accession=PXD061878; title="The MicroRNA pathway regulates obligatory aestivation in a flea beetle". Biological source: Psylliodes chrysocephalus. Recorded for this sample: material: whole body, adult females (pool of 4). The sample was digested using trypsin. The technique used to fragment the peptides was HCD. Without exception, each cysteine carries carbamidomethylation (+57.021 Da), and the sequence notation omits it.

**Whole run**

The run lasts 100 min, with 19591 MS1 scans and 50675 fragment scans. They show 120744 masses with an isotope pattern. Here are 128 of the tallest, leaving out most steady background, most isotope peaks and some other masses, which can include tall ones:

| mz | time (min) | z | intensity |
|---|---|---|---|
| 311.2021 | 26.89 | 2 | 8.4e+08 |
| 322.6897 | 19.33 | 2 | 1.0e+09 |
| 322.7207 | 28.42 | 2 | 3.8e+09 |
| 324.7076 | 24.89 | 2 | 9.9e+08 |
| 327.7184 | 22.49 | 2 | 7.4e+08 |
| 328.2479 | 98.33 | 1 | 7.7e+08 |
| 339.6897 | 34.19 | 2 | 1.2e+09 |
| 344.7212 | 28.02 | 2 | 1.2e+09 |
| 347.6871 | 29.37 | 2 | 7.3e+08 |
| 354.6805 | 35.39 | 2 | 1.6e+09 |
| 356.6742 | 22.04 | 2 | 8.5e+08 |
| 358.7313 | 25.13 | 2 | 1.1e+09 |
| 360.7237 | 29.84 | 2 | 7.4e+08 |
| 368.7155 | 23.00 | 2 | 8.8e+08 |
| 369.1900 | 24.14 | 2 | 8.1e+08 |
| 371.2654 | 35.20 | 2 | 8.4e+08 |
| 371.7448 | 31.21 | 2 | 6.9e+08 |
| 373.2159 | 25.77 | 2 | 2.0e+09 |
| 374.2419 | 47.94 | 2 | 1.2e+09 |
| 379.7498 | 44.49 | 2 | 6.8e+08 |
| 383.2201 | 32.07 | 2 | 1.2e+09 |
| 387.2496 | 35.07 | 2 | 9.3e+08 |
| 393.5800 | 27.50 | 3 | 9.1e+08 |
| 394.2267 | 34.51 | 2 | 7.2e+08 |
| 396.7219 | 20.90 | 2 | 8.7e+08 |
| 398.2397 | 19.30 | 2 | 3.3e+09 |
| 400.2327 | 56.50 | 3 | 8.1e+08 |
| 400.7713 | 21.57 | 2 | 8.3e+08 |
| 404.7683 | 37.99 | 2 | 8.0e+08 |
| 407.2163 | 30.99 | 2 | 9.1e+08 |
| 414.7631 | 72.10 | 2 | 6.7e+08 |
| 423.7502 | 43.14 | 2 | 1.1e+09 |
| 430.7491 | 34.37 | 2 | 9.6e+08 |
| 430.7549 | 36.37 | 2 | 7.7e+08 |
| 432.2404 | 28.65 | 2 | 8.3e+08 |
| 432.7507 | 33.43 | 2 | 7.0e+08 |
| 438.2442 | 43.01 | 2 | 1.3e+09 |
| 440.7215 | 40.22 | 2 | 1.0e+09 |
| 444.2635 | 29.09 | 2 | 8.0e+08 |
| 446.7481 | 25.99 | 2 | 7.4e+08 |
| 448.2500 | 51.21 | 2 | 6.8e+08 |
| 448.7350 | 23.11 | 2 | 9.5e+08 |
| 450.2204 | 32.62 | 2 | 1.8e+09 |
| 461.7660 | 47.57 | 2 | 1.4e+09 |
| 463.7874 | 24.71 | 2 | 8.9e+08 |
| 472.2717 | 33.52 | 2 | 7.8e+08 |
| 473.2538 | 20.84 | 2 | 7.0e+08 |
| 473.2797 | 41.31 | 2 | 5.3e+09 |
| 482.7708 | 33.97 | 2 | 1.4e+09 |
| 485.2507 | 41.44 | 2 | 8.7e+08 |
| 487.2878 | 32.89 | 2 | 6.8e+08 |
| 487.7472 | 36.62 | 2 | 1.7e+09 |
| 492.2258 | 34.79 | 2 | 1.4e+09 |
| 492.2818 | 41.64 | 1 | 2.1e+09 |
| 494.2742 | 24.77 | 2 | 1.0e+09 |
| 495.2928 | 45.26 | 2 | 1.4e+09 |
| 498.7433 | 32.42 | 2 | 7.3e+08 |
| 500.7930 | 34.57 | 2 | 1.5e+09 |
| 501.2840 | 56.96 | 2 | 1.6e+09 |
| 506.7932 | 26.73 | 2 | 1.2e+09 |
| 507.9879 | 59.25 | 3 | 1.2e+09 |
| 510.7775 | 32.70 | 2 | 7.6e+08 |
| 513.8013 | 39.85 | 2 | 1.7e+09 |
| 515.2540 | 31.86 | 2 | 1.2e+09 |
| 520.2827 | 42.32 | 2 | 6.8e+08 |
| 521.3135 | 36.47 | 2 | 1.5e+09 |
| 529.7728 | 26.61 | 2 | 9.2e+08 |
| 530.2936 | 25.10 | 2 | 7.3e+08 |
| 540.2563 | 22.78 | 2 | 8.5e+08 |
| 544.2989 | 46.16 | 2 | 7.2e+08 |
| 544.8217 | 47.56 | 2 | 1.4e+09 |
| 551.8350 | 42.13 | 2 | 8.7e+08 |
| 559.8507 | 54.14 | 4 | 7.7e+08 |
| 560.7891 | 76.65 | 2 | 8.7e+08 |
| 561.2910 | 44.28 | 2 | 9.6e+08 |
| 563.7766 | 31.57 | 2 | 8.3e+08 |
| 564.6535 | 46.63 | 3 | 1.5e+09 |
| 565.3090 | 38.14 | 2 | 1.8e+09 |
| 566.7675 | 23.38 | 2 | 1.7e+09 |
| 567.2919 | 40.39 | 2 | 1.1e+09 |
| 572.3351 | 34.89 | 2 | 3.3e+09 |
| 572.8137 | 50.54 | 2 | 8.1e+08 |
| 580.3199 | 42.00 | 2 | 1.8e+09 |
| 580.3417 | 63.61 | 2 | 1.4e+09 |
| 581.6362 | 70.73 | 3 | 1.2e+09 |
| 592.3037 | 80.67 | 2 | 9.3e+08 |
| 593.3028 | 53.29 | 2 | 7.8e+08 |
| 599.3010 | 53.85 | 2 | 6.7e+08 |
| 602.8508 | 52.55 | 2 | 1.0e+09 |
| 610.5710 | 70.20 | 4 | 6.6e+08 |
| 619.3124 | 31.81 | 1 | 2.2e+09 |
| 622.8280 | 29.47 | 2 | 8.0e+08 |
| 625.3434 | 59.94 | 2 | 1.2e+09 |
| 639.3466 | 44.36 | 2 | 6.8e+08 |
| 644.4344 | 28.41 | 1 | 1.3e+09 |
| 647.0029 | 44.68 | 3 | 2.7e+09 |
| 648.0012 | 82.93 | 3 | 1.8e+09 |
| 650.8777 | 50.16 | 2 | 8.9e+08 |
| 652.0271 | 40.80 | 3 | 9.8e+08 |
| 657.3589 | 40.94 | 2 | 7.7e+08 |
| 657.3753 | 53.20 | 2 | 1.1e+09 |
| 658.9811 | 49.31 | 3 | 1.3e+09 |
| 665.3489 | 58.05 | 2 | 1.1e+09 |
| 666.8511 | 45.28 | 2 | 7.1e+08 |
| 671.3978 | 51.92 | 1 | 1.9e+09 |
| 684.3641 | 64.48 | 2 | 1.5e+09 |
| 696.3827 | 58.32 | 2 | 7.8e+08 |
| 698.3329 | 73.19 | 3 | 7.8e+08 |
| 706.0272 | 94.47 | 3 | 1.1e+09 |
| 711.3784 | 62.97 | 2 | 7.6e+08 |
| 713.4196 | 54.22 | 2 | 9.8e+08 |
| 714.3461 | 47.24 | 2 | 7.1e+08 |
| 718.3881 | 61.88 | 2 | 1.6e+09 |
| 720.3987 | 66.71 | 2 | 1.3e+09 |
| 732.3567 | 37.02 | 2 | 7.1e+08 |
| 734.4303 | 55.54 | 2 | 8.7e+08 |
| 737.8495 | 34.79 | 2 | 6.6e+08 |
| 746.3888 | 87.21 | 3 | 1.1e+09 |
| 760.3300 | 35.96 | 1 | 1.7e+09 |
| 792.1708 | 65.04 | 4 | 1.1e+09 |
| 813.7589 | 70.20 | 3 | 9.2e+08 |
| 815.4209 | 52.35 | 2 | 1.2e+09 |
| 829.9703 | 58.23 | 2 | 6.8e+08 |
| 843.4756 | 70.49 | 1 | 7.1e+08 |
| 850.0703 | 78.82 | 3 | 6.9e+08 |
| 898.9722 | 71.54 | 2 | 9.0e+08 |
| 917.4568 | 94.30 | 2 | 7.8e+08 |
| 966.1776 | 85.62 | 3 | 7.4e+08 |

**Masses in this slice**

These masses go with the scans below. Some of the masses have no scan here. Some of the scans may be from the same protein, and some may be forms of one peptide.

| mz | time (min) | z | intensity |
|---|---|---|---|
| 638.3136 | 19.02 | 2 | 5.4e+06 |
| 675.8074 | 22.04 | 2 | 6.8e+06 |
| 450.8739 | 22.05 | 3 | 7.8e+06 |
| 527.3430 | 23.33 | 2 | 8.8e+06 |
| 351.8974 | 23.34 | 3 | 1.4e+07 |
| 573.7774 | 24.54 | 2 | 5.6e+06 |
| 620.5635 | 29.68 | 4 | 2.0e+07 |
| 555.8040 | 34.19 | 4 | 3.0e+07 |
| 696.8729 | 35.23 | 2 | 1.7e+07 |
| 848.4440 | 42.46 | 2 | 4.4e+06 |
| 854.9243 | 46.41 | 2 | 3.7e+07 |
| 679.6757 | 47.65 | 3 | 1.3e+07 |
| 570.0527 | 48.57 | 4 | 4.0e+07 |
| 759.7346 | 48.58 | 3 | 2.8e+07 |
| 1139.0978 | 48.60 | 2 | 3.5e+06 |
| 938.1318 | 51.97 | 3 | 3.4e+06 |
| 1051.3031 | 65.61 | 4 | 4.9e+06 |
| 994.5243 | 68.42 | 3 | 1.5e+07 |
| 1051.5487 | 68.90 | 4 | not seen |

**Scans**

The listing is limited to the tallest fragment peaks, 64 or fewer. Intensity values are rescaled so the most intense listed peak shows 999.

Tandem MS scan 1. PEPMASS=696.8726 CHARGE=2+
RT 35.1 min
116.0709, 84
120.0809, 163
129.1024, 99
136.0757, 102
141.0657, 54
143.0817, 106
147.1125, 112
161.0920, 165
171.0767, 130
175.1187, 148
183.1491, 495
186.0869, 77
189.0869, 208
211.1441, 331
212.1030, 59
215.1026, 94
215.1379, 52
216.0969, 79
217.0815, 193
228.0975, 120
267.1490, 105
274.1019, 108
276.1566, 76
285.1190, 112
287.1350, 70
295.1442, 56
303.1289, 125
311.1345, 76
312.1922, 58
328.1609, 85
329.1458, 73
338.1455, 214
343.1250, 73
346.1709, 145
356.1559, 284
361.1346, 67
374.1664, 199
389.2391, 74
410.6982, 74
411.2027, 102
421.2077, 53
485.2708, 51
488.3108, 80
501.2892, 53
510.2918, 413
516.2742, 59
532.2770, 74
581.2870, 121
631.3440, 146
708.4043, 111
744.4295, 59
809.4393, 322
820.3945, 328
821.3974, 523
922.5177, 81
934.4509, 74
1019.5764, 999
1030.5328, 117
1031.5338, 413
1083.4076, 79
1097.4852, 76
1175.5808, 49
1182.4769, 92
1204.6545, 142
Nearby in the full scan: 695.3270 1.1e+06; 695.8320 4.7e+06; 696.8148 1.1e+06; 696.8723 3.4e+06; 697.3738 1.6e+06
Explained peaks: 147.1125 y1, 276.1566 y2, 389.2391 y3, 488.3108 y4, 809.4393 y7, 922.5177 y8, 1019.5764 y9, 510.2918 y9++, 1204.6545 y12, 189.0869 b2, 303.1289 b4, 374.1664 b5, 129.1024 y1-H2O, 501.2892 y9-H2O++, 171.0767 b2-H2O, 228.0975 b3-H2O, 285.1190 b4-H2O, 356.1559 b5-H2O, 161.0920 a2, 346.1709 a5, 183.1491 int(PI-CO), 186.0869 int(GGA), 211.1441 int(PI), 215.1379 int(IT), 216.0969 int(TGG), 287.1350 int(TGGA), 312.1922 int(PIT), 421.2077 int(TGYV), 532.2770 int(PITGY), 631.3440 int(PITGYV), 136.0757 imm. Y
Leading candidate: STGGAPITGYVIEK - 0.99
From: non-specific serine/threonine protein kinase (PSYICH_LOCUS4557, A0A9P0CR31)
Another precursor seems to contribute: TDGSPLPSNAFER (2+, m/z 695.83): 175.1187 y1, 217.0815 b2, 274.1019 b3, 361.1346 b4, 820.3945 y7, 1030.5328 y9

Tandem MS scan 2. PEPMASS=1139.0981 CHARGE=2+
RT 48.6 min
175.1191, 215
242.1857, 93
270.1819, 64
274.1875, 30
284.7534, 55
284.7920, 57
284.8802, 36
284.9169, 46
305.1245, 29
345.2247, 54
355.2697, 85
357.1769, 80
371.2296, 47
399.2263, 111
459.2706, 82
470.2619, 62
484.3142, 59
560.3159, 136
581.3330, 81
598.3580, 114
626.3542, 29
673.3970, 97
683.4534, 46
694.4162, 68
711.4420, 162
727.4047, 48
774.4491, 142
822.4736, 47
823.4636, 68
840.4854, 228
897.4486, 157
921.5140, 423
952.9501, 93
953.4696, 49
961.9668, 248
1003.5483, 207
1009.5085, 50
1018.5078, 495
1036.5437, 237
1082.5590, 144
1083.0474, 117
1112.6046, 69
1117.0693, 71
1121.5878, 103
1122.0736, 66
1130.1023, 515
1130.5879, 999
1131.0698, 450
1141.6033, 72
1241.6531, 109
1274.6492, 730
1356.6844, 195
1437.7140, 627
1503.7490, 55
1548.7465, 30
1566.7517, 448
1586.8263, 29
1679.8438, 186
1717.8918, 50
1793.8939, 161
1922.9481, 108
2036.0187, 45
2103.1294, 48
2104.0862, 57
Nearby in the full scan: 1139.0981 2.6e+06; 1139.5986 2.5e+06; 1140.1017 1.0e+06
Explained peaks: 175.1191 y1, 274.1875 y2, 345.2247 y3, 459.2706 y4, 560.3159 y5, 673.3970 y6, 774.4491 y7, 921.5140 y8, 1036.5437 y9, 1274.6492 y11, 1437.7140 y12, 1566.7517 y13, 1679.8438 y14, 1793.8939 y15, 897.4486 y15++, 961.9668 y16++, 2036.0187 y17, 1018.5078 y17++, 1082.5590 y18++, 242.1857 b2, 355.2697 b3, 484.3142 b4, 598.3580 b5, 711.4420 b6, 840.4854 b7, 1003.5483 b8, 1241.6531 b10, 1356.6844 b11, 1503.7490 b12, 1717.8918 b14, 1548.7465 y13-H2O, 1009.5085 y17-H2O++, 581.3330 b5-NH3, 694.4162 b6-NH3, 822.4736 b7-H2O, 823.4636 b7-NH3, 1130.1023 precursor-H2O++, 1130.5879 precursor-NH3++, 357.1769 int(IEN), 371.2296 int(KIE), 470.2619 int(IENL)
Leading candidate: IKIENLEYHTDFTLTNAVR - 0.99
From: non-specific serine/threonine protein kinase (PSYICH_LOCUS4557, A0A9P0CR31)

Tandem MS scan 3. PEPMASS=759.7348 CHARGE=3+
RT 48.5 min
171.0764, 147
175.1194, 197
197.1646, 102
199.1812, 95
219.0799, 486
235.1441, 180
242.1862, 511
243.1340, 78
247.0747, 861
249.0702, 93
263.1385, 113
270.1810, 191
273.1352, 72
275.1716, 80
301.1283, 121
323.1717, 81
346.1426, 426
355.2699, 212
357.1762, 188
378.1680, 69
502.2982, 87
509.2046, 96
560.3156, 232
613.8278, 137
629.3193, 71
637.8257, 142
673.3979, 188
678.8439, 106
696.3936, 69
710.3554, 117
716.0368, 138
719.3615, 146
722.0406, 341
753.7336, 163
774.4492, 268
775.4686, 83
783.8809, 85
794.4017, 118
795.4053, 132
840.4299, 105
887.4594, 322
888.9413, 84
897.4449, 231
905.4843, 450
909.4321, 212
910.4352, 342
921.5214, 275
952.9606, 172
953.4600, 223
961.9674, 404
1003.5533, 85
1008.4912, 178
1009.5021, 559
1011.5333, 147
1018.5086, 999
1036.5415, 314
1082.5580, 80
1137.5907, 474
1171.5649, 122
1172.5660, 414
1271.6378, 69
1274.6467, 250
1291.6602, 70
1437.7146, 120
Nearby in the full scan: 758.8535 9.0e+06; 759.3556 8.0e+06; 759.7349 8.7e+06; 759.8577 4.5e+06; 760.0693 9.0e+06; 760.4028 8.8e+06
Same neutral mass as scan 2, in a different charge state and at about the same time. Recurring here: scan 2's y8, y9, y11, y12, y15++, y16++, y17++ and y18++.
Explained peaks: 175.1194 y1, 560.3156 y5, 673.3979 y6, 774.4492 y7, 921.5214 y8, 1036.5415 y9, 1137.5907 y10, 1274.6467 y11, 637.8257 y11++, 1437.7146 y12, 719.3615 y12++, 783.8809 y13++, 840.4299 y14++, 897.4449 y15++, 961.9674 y16++, 1018.5086 y17++, 1082.5580 y18++, 722.0406 y18+++, 242.1862 b2, 355.2699 b3, 1003.5533 b8, 678.8439 b11++, 629.3193 y11-NH3++, 710.3554 y12-H2O++, 888.9413 y15-NH3++, 952.9606 y16-H2O++, 953.4600 y16-NH3++, 1009.5021 y17-H2O++, 753.7336 precursor-H2O+++, 243.1340 int(IE), 273.1352 int(YH-CO), 301.1283 int(YH), 357.1762 int(IEN)
Leading candidate: IKIENLEYHTDFTLTNAVR - 0.99
From: non-specific serine/threonine protein kinase (PSYICH_LOCUS4557, A0A9P0CR31)
Another precursor seems to contribute: DMVYVDYENIQK (2+, m/z 758.85): 247.0747 b2, 275.1716 y2, 346.1426 b3, 502.2982 y4, 509.2046 b4, 794.4017 y6, 909.4321 y7, 1171.5649 y9

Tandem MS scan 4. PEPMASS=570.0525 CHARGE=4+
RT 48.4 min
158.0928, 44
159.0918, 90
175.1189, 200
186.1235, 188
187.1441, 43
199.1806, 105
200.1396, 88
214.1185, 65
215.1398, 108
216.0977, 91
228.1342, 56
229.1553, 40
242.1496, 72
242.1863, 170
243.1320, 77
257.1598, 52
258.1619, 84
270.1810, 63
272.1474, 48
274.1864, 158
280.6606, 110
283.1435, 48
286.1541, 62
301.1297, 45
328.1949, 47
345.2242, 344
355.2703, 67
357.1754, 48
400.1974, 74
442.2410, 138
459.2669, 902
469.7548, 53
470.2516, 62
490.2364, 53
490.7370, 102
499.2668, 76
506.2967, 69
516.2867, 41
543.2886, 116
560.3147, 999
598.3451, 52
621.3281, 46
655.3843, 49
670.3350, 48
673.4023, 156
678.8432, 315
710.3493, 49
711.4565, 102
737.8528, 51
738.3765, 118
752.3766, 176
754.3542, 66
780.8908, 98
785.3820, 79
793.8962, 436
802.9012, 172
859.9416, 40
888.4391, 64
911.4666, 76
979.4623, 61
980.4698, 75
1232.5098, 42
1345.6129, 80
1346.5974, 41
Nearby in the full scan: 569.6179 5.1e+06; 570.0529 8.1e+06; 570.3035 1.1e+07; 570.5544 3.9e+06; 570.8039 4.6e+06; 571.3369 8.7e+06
Same neutral mass as scan 2, at another charge and at about the same time. Shared peaks include scan 2's b2, b3, y1, y2, y3, y4, y5 and y6.
Explained peaks: 175.1189 y1, 274.1864 y2, 345.2242 y3, 459.2669 y4, 560.3147 y5, 280.6606 y5++, 673.4023 y6, 242.1863 b2, 355.2703 b3, 621.3281 b10++, 678.8432 b11++, 752.3766 b12++, 802.9012 b13++, 158.0928 y1-NH3, 257.1598 y2-NH3, 328.1949 y3-NH3, 442.2410 y4-NH3, 543.2886 y5-NH3, 272.1474 y5-NH3++, 655.3843 y6-H2O, 710.3493 y12-H2O++, 888.4391 y15-H2O++, 670.3350 b11-NH3++, 793.8962 b13-H2O++, 187.1441 int(TL-CO), 200.1396 int(NL-CO), 215.1398 int(TL), 216.0977 int(TN), 228.1342 int(NL), 243.1320 int(IE), 301.1297 int(YH), 357.1754 int(IEN)
Leading candidate: IKIENLEYHTDFTLTNAVR - 0.99
From: non-specific serine/threonine protein kinase (PSYICH_LOCUS4557, A0A9P0CR31)

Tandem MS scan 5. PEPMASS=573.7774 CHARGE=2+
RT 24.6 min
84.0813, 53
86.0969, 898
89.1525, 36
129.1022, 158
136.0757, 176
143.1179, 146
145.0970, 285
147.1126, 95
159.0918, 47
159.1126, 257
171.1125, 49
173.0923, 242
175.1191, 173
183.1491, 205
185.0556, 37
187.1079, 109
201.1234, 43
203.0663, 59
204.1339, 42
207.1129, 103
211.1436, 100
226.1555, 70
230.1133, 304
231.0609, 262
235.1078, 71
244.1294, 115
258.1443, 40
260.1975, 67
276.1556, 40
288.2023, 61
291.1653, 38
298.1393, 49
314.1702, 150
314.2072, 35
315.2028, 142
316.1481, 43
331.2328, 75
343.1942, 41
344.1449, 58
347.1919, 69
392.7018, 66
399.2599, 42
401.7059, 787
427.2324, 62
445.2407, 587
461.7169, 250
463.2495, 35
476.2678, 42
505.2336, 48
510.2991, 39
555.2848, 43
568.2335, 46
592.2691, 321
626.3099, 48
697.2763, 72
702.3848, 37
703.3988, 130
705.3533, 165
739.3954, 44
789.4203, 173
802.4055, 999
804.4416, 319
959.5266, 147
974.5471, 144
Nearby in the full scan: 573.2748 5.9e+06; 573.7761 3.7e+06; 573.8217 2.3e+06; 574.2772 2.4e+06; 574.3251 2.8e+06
Explained peaks: 175.1191 y1, 505.2336 y4, 592.2691 y5, 705.3533 y6, 802.4055 y7, 401.7059 y7++, 231.0609 b2, 344.1449 b3, 392.7018 y7-H2O++, 203.0663 a2, 316.1481 a3, 183.1491 int(IP-CO), 201.1234 int(LS), 211.1436 int(IP), 86.0969 imm. L/I
Leading candidate: DDIPLSNSER picked at isotope +1 - 0.99
From: non-specific serine/threonine protein kinase (PSYICH_LOCUS4557, A0A9P0CR31)

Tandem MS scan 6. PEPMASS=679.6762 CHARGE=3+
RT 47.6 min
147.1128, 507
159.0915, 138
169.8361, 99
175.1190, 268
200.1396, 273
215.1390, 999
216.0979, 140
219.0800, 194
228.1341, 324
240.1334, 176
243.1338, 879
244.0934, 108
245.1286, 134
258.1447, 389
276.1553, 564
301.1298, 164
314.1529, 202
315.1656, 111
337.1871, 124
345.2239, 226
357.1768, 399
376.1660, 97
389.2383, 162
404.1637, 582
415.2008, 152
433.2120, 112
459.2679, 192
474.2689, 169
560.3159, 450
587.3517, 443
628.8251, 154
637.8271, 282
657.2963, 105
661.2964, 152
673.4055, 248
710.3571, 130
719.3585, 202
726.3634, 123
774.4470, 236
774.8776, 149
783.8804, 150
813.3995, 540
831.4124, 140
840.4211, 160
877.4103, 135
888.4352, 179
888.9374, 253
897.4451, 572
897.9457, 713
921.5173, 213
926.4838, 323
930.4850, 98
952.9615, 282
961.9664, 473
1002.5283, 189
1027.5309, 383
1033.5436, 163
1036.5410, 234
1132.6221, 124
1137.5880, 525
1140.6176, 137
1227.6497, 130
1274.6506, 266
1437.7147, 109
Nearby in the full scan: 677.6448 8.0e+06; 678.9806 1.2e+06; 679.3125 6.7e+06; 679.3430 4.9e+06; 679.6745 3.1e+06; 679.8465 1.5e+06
Explained peaks: 175.1190 y1, 345.2239 y3, 459.2679 y4, 560.3159 y5, 673.4055 y6, 774.4470 y7, 921.5173 y8, 1036.5410 y9, 1137.5880 y10, 1274.6506 y11, 637.8271 y11++, 1437.7147 y12, 719.3585 y12++, 783.8804 y13++, 840.4211 y14++, 897.4451 y15++, 961.9664 y16++, 243.1338 b2, 357.1768 b3, 628.8251 y11-H2O++, 710.3571 y12-H2O++, 774.8776 y13-H2O++, 831.4124 y14-H2O++, 888.4352 y15-H2O++, 888.9374 y15-NH3++, 952.9615 y16-H2O++, 215.1390 a2, 200.1396 int(NL-CO), 216.0979 int(TN), 228.1341 int(NL), 244.0934 int(EN), 301.1298 int(YH), 897.9457 y15++ M+1
Leading candidate: IENLEYHTDFTLTNAVR picked at isotope +1 - 0.99
From: non-specific serine/threonine protein kinase (PSYICH_LOCUS4557, A0A9P0CR31)

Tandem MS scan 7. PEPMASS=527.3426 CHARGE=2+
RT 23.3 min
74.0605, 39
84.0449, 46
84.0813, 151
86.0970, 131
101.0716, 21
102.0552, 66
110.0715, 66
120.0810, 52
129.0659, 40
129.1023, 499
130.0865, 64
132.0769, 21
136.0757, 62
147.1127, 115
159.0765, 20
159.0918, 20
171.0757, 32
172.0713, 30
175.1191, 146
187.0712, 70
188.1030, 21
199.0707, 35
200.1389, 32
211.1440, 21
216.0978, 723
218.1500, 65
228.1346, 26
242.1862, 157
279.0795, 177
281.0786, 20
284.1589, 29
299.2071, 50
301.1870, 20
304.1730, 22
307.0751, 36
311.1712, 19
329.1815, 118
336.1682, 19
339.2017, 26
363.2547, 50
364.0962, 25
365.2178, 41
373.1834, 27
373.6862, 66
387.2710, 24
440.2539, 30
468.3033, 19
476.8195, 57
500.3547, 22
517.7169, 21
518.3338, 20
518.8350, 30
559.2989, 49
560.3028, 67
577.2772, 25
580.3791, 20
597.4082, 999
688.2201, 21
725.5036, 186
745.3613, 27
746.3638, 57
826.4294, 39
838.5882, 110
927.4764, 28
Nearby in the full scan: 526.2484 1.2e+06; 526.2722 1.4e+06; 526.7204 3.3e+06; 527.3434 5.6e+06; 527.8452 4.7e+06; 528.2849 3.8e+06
Explained peaks: 175.1191 y1, 387.2710 y3, 500.3547 y4, 597.4082 y5, 299.2071 y5++, 725.5036 y6, 363.2547 y6++, 838.5882 y7, 476.8195 y8++, 216.0978 b2, 329.1815 b3, 580.3791 y5-NH3, 468.3033 y8-NH3++, 199.0707 b2-NH3, 311.1712 b3-H2O, 440.2539 b4-NH3, 74.0605 a1, 188.1030 a2, 301.1870 a3, 518.3338 precursor-H2O++, 200.1389 int(NL-CO), 211.1440 int(PI), 228.1346 int(NL), 242.1862 int(LK), 84.0813 imm. K-NH3, 86.0970 imm. L/I
Leading candidate: TNLKPIIVR - 0.99
From: non-specific serine/threonine protein kinase (PSYICH_LOCUS4557, A0A9P0CR31)

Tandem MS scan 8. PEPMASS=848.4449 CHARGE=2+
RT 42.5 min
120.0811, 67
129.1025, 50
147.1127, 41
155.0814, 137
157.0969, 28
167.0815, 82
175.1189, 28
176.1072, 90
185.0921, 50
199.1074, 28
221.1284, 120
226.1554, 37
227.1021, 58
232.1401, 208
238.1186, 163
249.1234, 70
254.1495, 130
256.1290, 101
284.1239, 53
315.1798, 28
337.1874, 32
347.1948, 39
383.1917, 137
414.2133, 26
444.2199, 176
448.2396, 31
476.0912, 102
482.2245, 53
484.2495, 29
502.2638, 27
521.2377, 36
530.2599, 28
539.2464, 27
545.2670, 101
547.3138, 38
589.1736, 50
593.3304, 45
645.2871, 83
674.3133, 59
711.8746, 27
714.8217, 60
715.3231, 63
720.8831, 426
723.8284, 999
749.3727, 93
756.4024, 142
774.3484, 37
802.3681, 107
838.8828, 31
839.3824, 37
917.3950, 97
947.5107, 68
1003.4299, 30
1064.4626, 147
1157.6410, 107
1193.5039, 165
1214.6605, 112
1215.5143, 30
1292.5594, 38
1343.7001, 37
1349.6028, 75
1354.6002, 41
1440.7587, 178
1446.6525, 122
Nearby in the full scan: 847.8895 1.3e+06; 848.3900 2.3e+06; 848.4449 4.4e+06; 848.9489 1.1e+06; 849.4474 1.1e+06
Explained peaks: 147.1127 y1, 347.1948 y3, 448.2396 y4, 547.3138 y5, 1157.6410 y11, 1214.6605 y12, 1343.7001 y13, 1440.7587 y14, 720.8831 y14++, 756.4024 y15++, 185.0921 b2, 256.1290 b3, 482.2245 b5, 539.2464 b6, 947.5107 b10, 129.1025 y1-H2O, 711.8746 y14-H2O++, 167.0815 b2-H2O, 238.1186 b3-H2O, 521.2377 b6-H2O, 157.0969 a2, 284.1239 int(PEG), 593.3304 int(PEGPLV)
Leading candidate: PSAPEGPLVVSDVTAEK - 0.99
From: non-specific serine/threonine protein kinase (PSYICH_LOCUS4557, A0A9P0CR31)

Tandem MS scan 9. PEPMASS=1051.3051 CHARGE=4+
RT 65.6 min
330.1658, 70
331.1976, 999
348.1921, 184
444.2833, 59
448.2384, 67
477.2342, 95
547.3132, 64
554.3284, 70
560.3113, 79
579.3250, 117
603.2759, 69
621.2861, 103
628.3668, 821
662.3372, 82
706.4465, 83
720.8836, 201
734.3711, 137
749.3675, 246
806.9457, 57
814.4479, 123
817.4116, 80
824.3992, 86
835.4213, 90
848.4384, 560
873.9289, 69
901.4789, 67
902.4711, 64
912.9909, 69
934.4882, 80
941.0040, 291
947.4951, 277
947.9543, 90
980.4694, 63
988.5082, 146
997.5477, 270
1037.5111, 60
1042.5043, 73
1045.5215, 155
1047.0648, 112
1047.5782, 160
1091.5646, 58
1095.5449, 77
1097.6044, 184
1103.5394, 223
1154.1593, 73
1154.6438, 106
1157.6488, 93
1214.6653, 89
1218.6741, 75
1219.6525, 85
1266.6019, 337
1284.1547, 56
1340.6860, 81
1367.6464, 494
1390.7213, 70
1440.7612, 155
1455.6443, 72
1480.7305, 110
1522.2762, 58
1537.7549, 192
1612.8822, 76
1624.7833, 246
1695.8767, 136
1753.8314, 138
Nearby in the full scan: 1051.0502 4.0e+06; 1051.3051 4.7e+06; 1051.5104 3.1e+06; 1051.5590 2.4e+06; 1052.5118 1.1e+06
Explained peaks: 448.2384 y4, 547.3132 y5, 662.3372 y6, 749.3675 y7, 848.4384 y8, 947.4951 y9, 1157.6488 y11, 579.3250 y11++, 1214.6653 y12, 1440.7612 y14, 720.8836 y14++, 1695.8767 y17, 941.0040 y19++, 997.5477 y20++, 1047.0648 y21++, 1097.6044 y22++, 1154.1593 y23++, 1218.6741 y24++, 1219.6525 b11, 1522.2762 b29++, 330.1658 y3-NH3, 560.3113 b5-H2O, 902.4711 b8-H2O, 824.3992 b15-H2O++, 873.9289 b16-H2O++, 1045.5215 b19-H2O++, 1095.5449 b20-NH3++
Leading candidate: YTLTVENVNGKDTETVELTVLGKPSAPEGPLVVSDVTAEK picked at isotope +2 - 0.70; or YTLTVENVN(deam)GKDTETVELTVLGKPSAPEGPLVVSDVTAEK picked at isotope +1 - 0.15
The 1 Da shift has two readings: isotope or deamidation.
From: non-specific serine/threonine protein kinase (PSYICH_LOCUS4557, A0A9P0CR31)

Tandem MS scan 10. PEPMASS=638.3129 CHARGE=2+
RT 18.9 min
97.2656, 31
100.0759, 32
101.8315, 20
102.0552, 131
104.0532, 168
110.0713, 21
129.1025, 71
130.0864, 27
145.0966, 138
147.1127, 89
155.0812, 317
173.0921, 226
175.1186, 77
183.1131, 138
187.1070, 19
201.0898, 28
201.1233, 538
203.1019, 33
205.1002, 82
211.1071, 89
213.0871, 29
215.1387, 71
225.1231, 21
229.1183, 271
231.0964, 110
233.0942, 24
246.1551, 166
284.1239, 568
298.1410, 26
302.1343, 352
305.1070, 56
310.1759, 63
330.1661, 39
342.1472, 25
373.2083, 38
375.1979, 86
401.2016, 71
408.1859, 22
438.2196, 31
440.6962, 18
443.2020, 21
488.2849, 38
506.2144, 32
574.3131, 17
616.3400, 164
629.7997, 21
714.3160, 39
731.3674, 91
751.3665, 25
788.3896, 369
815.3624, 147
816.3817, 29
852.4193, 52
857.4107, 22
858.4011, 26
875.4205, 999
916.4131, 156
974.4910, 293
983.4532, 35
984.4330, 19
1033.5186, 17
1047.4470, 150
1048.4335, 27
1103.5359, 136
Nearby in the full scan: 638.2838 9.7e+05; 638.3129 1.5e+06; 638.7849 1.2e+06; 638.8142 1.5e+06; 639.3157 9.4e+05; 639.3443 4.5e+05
Explained peaks: 175.1186 y1, 246.1551 y2, 375.1979 y3, 488.2849 y4, 616.3400 y5, 731.3674 y6, 788.3896 y7, 875.4205 y8, 974.4910 y9, 1103.5359 y10, 173.0921 b2, 302.1343 b3, 401.2016 b4, 857.4107 y8-H2O, 858.4011 y8-NH3, 155.0812 b2-H2O, 284.1239 b3-H2O, 145.0966 a2, 373.2083 a4, 629.7997 precursor-NH3++, 187.1070 int(VS), 203.1019 int(TE-CO), 213.0871 int(TE-H2O), 231.0964 int(TE), 330.1661 int(TEV), 102.0552 imm. E
Leading candidate: ATEVSGDQLEAR - 0.99
From: non-specific serine/threonine protein kinase (PSYICH_LOCUS4557, A0A9P0CR31)
Another precursor seems to contribute: EVMTTM(ox)EQYK (2+, m/z 638.28): 147.1127 y1, 229.1183 b2, 310.1759 y2, 714.3160 y5, 815.3624 y6, 916.4131 y7, 1047.4470 y8

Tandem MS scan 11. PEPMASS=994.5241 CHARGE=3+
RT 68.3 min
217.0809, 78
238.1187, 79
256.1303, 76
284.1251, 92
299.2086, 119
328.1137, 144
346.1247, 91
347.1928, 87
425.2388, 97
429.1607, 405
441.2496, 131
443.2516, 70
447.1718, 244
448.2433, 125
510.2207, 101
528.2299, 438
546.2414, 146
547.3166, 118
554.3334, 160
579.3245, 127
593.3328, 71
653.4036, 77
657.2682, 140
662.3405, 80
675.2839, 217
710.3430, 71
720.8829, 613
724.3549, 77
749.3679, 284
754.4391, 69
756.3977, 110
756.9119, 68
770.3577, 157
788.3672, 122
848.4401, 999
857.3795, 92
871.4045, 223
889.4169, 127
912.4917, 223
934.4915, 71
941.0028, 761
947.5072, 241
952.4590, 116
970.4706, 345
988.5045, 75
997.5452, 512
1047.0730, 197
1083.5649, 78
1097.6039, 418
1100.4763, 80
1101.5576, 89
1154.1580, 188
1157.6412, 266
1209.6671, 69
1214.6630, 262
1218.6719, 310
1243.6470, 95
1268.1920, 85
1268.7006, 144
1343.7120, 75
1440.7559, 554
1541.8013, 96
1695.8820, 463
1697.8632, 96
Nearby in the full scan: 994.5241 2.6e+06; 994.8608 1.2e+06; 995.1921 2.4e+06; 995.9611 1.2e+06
Against scan 8, the neutral mass is about 1285.68 Da heavier. Recurring here: that scan's y3, y4, y11, y12, y13, y14, y14++ and y15++. Shifted by that mass: scan 8's b3 to 1541.8013 (b15 here).
Explained peaks: 347.1928 y3, 448.2433 y4, 662.3405 y6, 749.3679 y7, 848.4401 y8, 947.5072 y9, 1157.6412 y11, 579.3245 y11++, 1214.6630 y12, 1343.7120 y13, 1440.7559 y14, 720.8829 y14++, 756.3977 y15++, 1695.8820 y17, 912.4917 y18++, 941.0028 y19++, 997.5452 y20++, 1047.0730 y21++, 1097.6039 y22++, 1218.6719 y24++, 1268.1920 y25++, 217.0809 b2, 346.1247 b3, 447.1718 b4, 546.2414 b5, 675.2839 b6, 788.3672 b7, 889.4169 b8, 1101.5576 b10, 1541.8013 b15, 1209.6671 y24-H2O++, 328.1137 b3-H2O, 429.1607 b4-H2O, 528.2299 b5-H2O, 657.2682 b6-H2O, 770.3577 b7-H2O, 871.4045 b8-H2O, 970.4706 b9-H2O, 1083.5649 b10-H2O, 238.1187 int(PSA-H2O), 256.1303 int(PSA), 284.1251 int(PEG), 299.2086 int(LGK), 443.2516 int(TVEL), 593.3328 int(PEGPLV), 1268.7006 y25++ M+1
Leading candidate: DTETVELTVLGKPSAPEGPLVVSDVTAEK - 0.99
From: non-specific serine/threonine protein kinase (PSYICH_LOCUS4557, A0A9P0CR31)

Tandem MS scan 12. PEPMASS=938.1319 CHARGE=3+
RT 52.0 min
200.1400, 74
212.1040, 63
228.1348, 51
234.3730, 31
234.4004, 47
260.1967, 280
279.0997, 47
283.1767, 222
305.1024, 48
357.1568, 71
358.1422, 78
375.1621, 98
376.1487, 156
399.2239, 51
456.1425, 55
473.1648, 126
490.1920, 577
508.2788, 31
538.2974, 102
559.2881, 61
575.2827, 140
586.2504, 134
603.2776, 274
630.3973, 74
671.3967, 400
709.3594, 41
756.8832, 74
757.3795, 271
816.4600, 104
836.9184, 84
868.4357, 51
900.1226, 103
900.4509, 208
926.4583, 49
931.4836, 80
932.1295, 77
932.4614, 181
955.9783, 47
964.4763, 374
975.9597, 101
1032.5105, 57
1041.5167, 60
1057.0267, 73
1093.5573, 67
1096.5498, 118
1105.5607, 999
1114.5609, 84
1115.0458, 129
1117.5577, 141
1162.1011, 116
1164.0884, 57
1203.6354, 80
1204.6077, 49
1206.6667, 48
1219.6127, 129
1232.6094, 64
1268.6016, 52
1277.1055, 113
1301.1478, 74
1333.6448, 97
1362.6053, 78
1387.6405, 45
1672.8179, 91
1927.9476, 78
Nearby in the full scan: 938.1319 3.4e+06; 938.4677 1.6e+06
Explained peaks: 260.1967 y2, 630.3973 y5, 816.4600 y7, 931.4836 y8, 1117.5577 y9, 559.2881 y9++, 1232.6094 y10, 1333.6448 y11, 1672.8179 y14, 836.9184 y14++, 1927.9476 y17, 964.4763 y17++, 1057.0267 y19++, 1105.5607 y20++, 1162.1011 y21++, 1219.6127 y22++, 1301.1478 y23++, 900.1226 y24+++, 212.1040 b2, 375.1621 b3, 490.1920 b4, 603.2776 b5, 1277.1055 b23++, 955.9783 y17-NH3++, 1096.5498 y20-H2O++, 357.1568 b3-H2O, 358.1422 b3-NH3, 473.1648 b4-NH3, 586.2504 b5-NH3, 868.4357 b8-NH3, 1268.6016 b23-NH3++, 575.2827 a5, 932.1295 precursor-H2O+++, 932.4614 precursor-NH3+++, 279.0997 int(YD), 283.1767 int(PGK), 376.1487 int(PYD), 538.2974 int(PGKPGT), 900.4509 y24+++ M+1
Leading candidate: NPYDIPGKPGTPEITDWDADRVDLK - 0.99
From: non-specific serine/threonine protein kinase (PSYICH_LOCUS4557, A0A9P0CR31)

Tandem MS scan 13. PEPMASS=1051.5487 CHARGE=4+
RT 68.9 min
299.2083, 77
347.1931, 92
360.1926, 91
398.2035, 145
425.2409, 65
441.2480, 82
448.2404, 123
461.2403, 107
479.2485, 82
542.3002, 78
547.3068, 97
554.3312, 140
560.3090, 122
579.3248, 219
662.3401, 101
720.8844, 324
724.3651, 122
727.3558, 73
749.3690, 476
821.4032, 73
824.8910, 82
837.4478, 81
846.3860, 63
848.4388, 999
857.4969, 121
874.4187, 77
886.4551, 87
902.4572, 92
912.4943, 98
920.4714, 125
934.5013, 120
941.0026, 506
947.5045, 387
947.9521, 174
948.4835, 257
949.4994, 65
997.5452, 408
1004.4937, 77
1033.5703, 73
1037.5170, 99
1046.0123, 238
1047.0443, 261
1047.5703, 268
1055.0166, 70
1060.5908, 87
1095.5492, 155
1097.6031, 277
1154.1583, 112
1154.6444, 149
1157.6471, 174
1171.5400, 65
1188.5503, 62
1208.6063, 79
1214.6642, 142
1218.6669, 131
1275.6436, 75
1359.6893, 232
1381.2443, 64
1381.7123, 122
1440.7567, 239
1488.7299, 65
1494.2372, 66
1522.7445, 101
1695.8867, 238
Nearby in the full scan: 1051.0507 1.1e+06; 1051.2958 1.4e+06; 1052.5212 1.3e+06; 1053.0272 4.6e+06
Explained peaks: 347.1931 y3, 448.2404 y4, 547.3068 y5, 662.3401 y6, 749.3690 y7, 848.4388 y8, 947.5045 y9, 1060.5908 y10, 1157.6471 y11, 579.3248 y11++, 1214.6642 y12, 1440.7567 y14, 720.8844 y14++, 1695.8867 y17, 912.4943 y18++, 941.0026 y19++, 997.5452 y20++, 1097.6031 y22++, 1218.6669 y24++, 479.2485 b4, 821.4032 b7, 920.4714 b8, 947.9521 b17++, 1004.4937 b18++, 1055.0166 b19++, 360.1926 b3-H2O, 461.2403 b4-H2O, 560.3090 b5-H2O, 902.4572 b8-H2O, 824.8910 b15-H2O++, 874.4187 b16-H2O++, 1046.0123 b19-H2O++, 1095.5492 b20-H2O++, 299.2083 int(LGK)
Leading candidate: YTLTVENVN(deam)GKDTETVELTVLGKPSAPEGPLVVSDVTAEK picked at isotope +2 - 0.90
From: non-specific serine/threonine protein kinase (PSYICH_LOCUS4557, A0A9P0CR31)

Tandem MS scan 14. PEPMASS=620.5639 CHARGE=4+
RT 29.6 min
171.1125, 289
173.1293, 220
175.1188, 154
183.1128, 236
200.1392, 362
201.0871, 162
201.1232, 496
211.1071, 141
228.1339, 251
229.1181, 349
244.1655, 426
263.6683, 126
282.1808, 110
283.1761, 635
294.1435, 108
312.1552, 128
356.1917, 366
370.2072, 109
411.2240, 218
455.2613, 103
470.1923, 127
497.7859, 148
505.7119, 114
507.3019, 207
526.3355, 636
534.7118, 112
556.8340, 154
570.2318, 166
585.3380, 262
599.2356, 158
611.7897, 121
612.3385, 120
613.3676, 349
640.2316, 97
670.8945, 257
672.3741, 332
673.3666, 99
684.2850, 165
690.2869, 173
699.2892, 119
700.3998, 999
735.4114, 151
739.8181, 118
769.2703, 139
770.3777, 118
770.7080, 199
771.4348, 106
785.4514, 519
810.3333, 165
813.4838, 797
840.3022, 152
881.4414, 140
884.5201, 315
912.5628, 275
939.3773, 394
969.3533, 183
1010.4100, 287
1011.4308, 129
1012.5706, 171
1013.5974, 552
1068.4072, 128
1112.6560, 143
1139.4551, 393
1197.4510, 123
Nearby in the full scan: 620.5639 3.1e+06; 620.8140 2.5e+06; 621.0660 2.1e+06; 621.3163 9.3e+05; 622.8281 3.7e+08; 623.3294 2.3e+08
Explained peaks: 244.1655 y2, 526.3355 y5, 263.6683 y5++, 613.3676 y6, 700.3998 y7, 813.4838 y8, 912.5628 y9, 1013.5974 y10, 507.3019 y10++, 1112.6560 y11, 556.8340 y11++, 670.8945 y13++, 735.4114 y14++, 770.3777 y22+++, 171.1125 b2, 810.3333 b8, 939.3773 b9, 470.1923 b9++, 1010.4100 b10, 505.7119 b10++, 1139.4551 b11, 570.2318 b11++, 684.2850 b13++, 173.1293 int(VT-CO), 183.1128 int(VT-H2O), 201.0871 int(EA), 201.1232 int(VT), 211.1071 int(EV-H2O), 229.1181 int(EV), 283.1761 int(PGK), 370.2072 int(SPGK), 770.7080 y22+++ M+1
Leading candidate: AVNEHGSDEAEVEVTVLSSPGKPK - 0.99
From: non-specific serine/threonine protein kinase (PSYICH_LOCUS4557, A0A9P0CR31)

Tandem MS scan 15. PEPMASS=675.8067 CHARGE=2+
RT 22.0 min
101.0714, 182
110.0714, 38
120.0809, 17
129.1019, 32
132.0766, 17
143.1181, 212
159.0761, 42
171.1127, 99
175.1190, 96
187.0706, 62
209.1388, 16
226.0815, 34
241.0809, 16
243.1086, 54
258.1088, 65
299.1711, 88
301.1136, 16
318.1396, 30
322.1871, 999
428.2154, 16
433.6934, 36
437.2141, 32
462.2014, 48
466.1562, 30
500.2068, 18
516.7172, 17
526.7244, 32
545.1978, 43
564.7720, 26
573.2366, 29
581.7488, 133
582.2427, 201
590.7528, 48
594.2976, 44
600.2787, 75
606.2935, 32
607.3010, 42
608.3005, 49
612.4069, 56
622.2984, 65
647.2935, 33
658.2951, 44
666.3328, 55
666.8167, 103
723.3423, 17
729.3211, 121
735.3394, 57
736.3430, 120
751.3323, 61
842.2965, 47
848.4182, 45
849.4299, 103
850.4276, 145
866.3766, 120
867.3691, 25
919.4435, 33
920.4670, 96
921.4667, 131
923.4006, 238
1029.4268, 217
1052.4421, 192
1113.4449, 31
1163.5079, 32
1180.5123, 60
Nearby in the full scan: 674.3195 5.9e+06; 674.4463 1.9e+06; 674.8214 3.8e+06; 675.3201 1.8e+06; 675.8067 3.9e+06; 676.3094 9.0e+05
Explained peaks: 175.1190 y1, 322.1871 y2, 437.2141 y3, 600.2787 y4, 729.3211 y5, 866.3766 y6, 433.6934 y6++, 923.4006 y7, 462.2014 y7++, 1052.4421 y8, 526.7244 y8++, 1180.5123 y9, 590.7528 y9++, 647.2935 y10++, 171.1127 b2, 299.1711 b3, 428.2154 b4, 622.2984 b6, 751.3323 b7, 1029.4268 b9, 581.7488 y9-H2O++, 582.2427 y9-NH3++, 143.1181 a2, 594.2976 a6, 723.3423 a7, 159.0761 int(EG-CO), 187.0706 int(EG), 258.1088 int(QE), 545.1978 int(HEYD), 101.0714 imm. Q, 110.0714 imm. H, 120.0809 imm. F
Leading candidate: GLQEGHEYDFR - 0.99
From: non-specific serine/threonine protein kinase (PSYICH_LOCUS4557, A0A9P0CR31)

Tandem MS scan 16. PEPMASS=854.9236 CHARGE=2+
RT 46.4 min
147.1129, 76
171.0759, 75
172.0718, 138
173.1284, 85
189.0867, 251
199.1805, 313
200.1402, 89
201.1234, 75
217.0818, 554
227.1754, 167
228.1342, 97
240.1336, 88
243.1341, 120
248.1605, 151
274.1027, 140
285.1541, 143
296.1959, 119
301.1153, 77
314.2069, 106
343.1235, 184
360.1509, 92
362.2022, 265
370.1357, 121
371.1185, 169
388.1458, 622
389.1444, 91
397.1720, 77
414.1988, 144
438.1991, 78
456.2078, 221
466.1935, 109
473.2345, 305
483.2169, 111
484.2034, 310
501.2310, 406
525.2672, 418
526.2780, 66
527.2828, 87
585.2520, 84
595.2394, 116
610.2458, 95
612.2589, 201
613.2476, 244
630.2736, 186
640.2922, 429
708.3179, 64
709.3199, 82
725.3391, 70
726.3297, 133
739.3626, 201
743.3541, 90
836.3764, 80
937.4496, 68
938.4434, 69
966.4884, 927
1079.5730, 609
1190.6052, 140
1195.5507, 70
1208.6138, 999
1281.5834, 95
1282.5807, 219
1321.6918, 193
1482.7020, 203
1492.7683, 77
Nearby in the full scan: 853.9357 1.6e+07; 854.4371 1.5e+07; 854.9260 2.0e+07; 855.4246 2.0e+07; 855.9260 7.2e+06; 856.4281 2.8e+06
Explained peaks: 147.1129 y1, 248.1605 y2, 362.2022 y3, 525.2672 y4, 640.2922 y5, 739.3626 y6, 966.4884 y8, 1079.5730 y9, 1208.6138 y10, 1321.6918 y11, 1492.7683 y13, 217.0818 b2, 274.1027 b3, 388.1458 b4, 501.2310 b5, 630.2736 b6, 743.3541 b7, 836.3764 y7-NH3, 1190.6052 y10-H2O, 370.1357 b4-H2O, 371.1185 b4-NH3, 483.2169 b5-H2O, 484.2034 b5-NH3, 612.2589 b6-H2O, 613.2476 b6-NH3, 725.3391 b7-H2O, 726.3297 b7-NH3, 189.0867 a2, 360.1509 a4, 473.2345 a5, 172.0718 int(GN), 199.1805 int(II-CO), 200.1402 int(NI-CO), 227.1754 int(II), 228.1342 int(NI), 243.1341 int(IE), 285.1541 int(GNI), 301.1153 int(EGN), 414.1988 int(EGNI)
Leading candidate: SEGNIEIINVDYNTK - 0.99
From: non-specific serine/threonine protein kinase (PSYICH_LOCUS4557, A0A9P0CR31)

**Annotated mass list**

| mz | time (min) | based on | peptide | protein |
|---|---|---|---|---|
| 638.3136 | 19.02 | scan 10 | ATEVSGDQLEAR | non-specific serine/threonine protein kinase (A0A9P0CR31) |
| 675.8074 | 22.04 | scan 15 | GLQEGHEYDFR | non-specific serine/threonine protein kinase (A0A9P0CR31) |
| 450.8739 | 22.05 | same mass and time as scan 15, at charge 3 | GLQEGHEYDFR | non-specific serine/threonine protein kinase (A0A9P0CR31) |
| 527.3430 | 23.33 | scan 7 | TNLKPIIVR | non-specific serine/threonine protein kinase (A0A9P0CR31) |
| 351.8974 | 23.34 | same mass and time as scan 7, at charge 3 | TNLKPIIVR | non-specific serine/threonine protein kinase (A0A9P0CR31) |
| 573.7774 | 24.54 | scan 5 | DDIPLSNSER picked at isotope +1 | non-specific serine/threonine protein kinase (A0A9P0CR31) |
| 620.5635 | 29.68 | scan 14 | AVNEHGSDEAEVEVTVLSSPGKPK | non-specific serine/threonine protein kinase (A0A9P0CR31) |
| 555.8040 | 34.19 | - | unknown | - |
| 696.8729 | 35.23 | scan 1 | STGGAPITGYVIEK | non-specific serine/threonine protein kinase (A0A9P0CR31) |
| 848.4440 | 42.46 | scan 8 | PSAPEGPLVVSDVTAEK | non-specific serine/threonine protein kinase (A0A9P0CR31) |
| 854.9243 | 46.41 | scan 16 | SEGNIEIINVDYNTK | non-specific serine/threonine protein kinase (A0A9P0CR31) |
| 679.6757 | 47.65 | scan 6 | IENLEYHTDFTLTNAVR picked at isotope +1 | non-specific serine/threonine protein kinase (A0A9P0CR31) |
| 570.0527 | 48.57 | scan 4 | IKIENLEYHTDFTLTNAVR | non-specific serine/threonine protein kinase (A0A9P0CR31) |
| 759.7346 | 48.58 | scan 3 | IKIENLEYHTDFTLTNAVR | non-specific serine/threonine protein kinase (A0A9P0CR31) |
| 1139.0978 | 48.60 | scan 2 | IKIENLEYHTDFTLTNAVR | non-specific serine/threonine protein kinase (A0A9P0CR31) |
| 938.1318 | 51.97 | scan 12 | NPYDIPGKPGTPEITDWDADRVDLK | non-specific serine/threonine protein kinase (A0A9P0CR31) |
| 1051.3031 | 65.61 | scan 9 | YTLTVENVNGKDTETVELTVLGKPSAPEGPLVVSDVTAEK picked at isotope +2 (uncertain) | non-specific serine/threonine protein kinase (A0A9P0CR31) |
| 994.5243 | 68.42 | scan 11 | DTETVELTVLGKPSAPEGPLVVSDVTAEK | non-specific serine/threonine protein kinase (A0A9P0CR31) |
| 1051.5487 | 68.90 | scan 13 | YTLTVENVN(deam)GKDTETVELTVLGKPSAPEGPLVVSDVTAEK picked at isotope +2 | non-specific serine/threonine protein kinase (A0A9P0CR31) |

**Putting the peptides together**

- Scans 1, 2, 3, 4, 5, 6, 7, 8, 9, 10, 11, 12, 13, 14, 15 and 16: 13 peptides of non-specific serine/threonine protein kinase (PSYICH_LOCUS4557, A0A9P0CR31). These scans cover residues 2603-2631, 2637-2676, 2817-2828, 2874-2882, 2912-2926, 2944-2967, 3025-3035, 3058-3082 and 3088-3101 of its 8904 residues.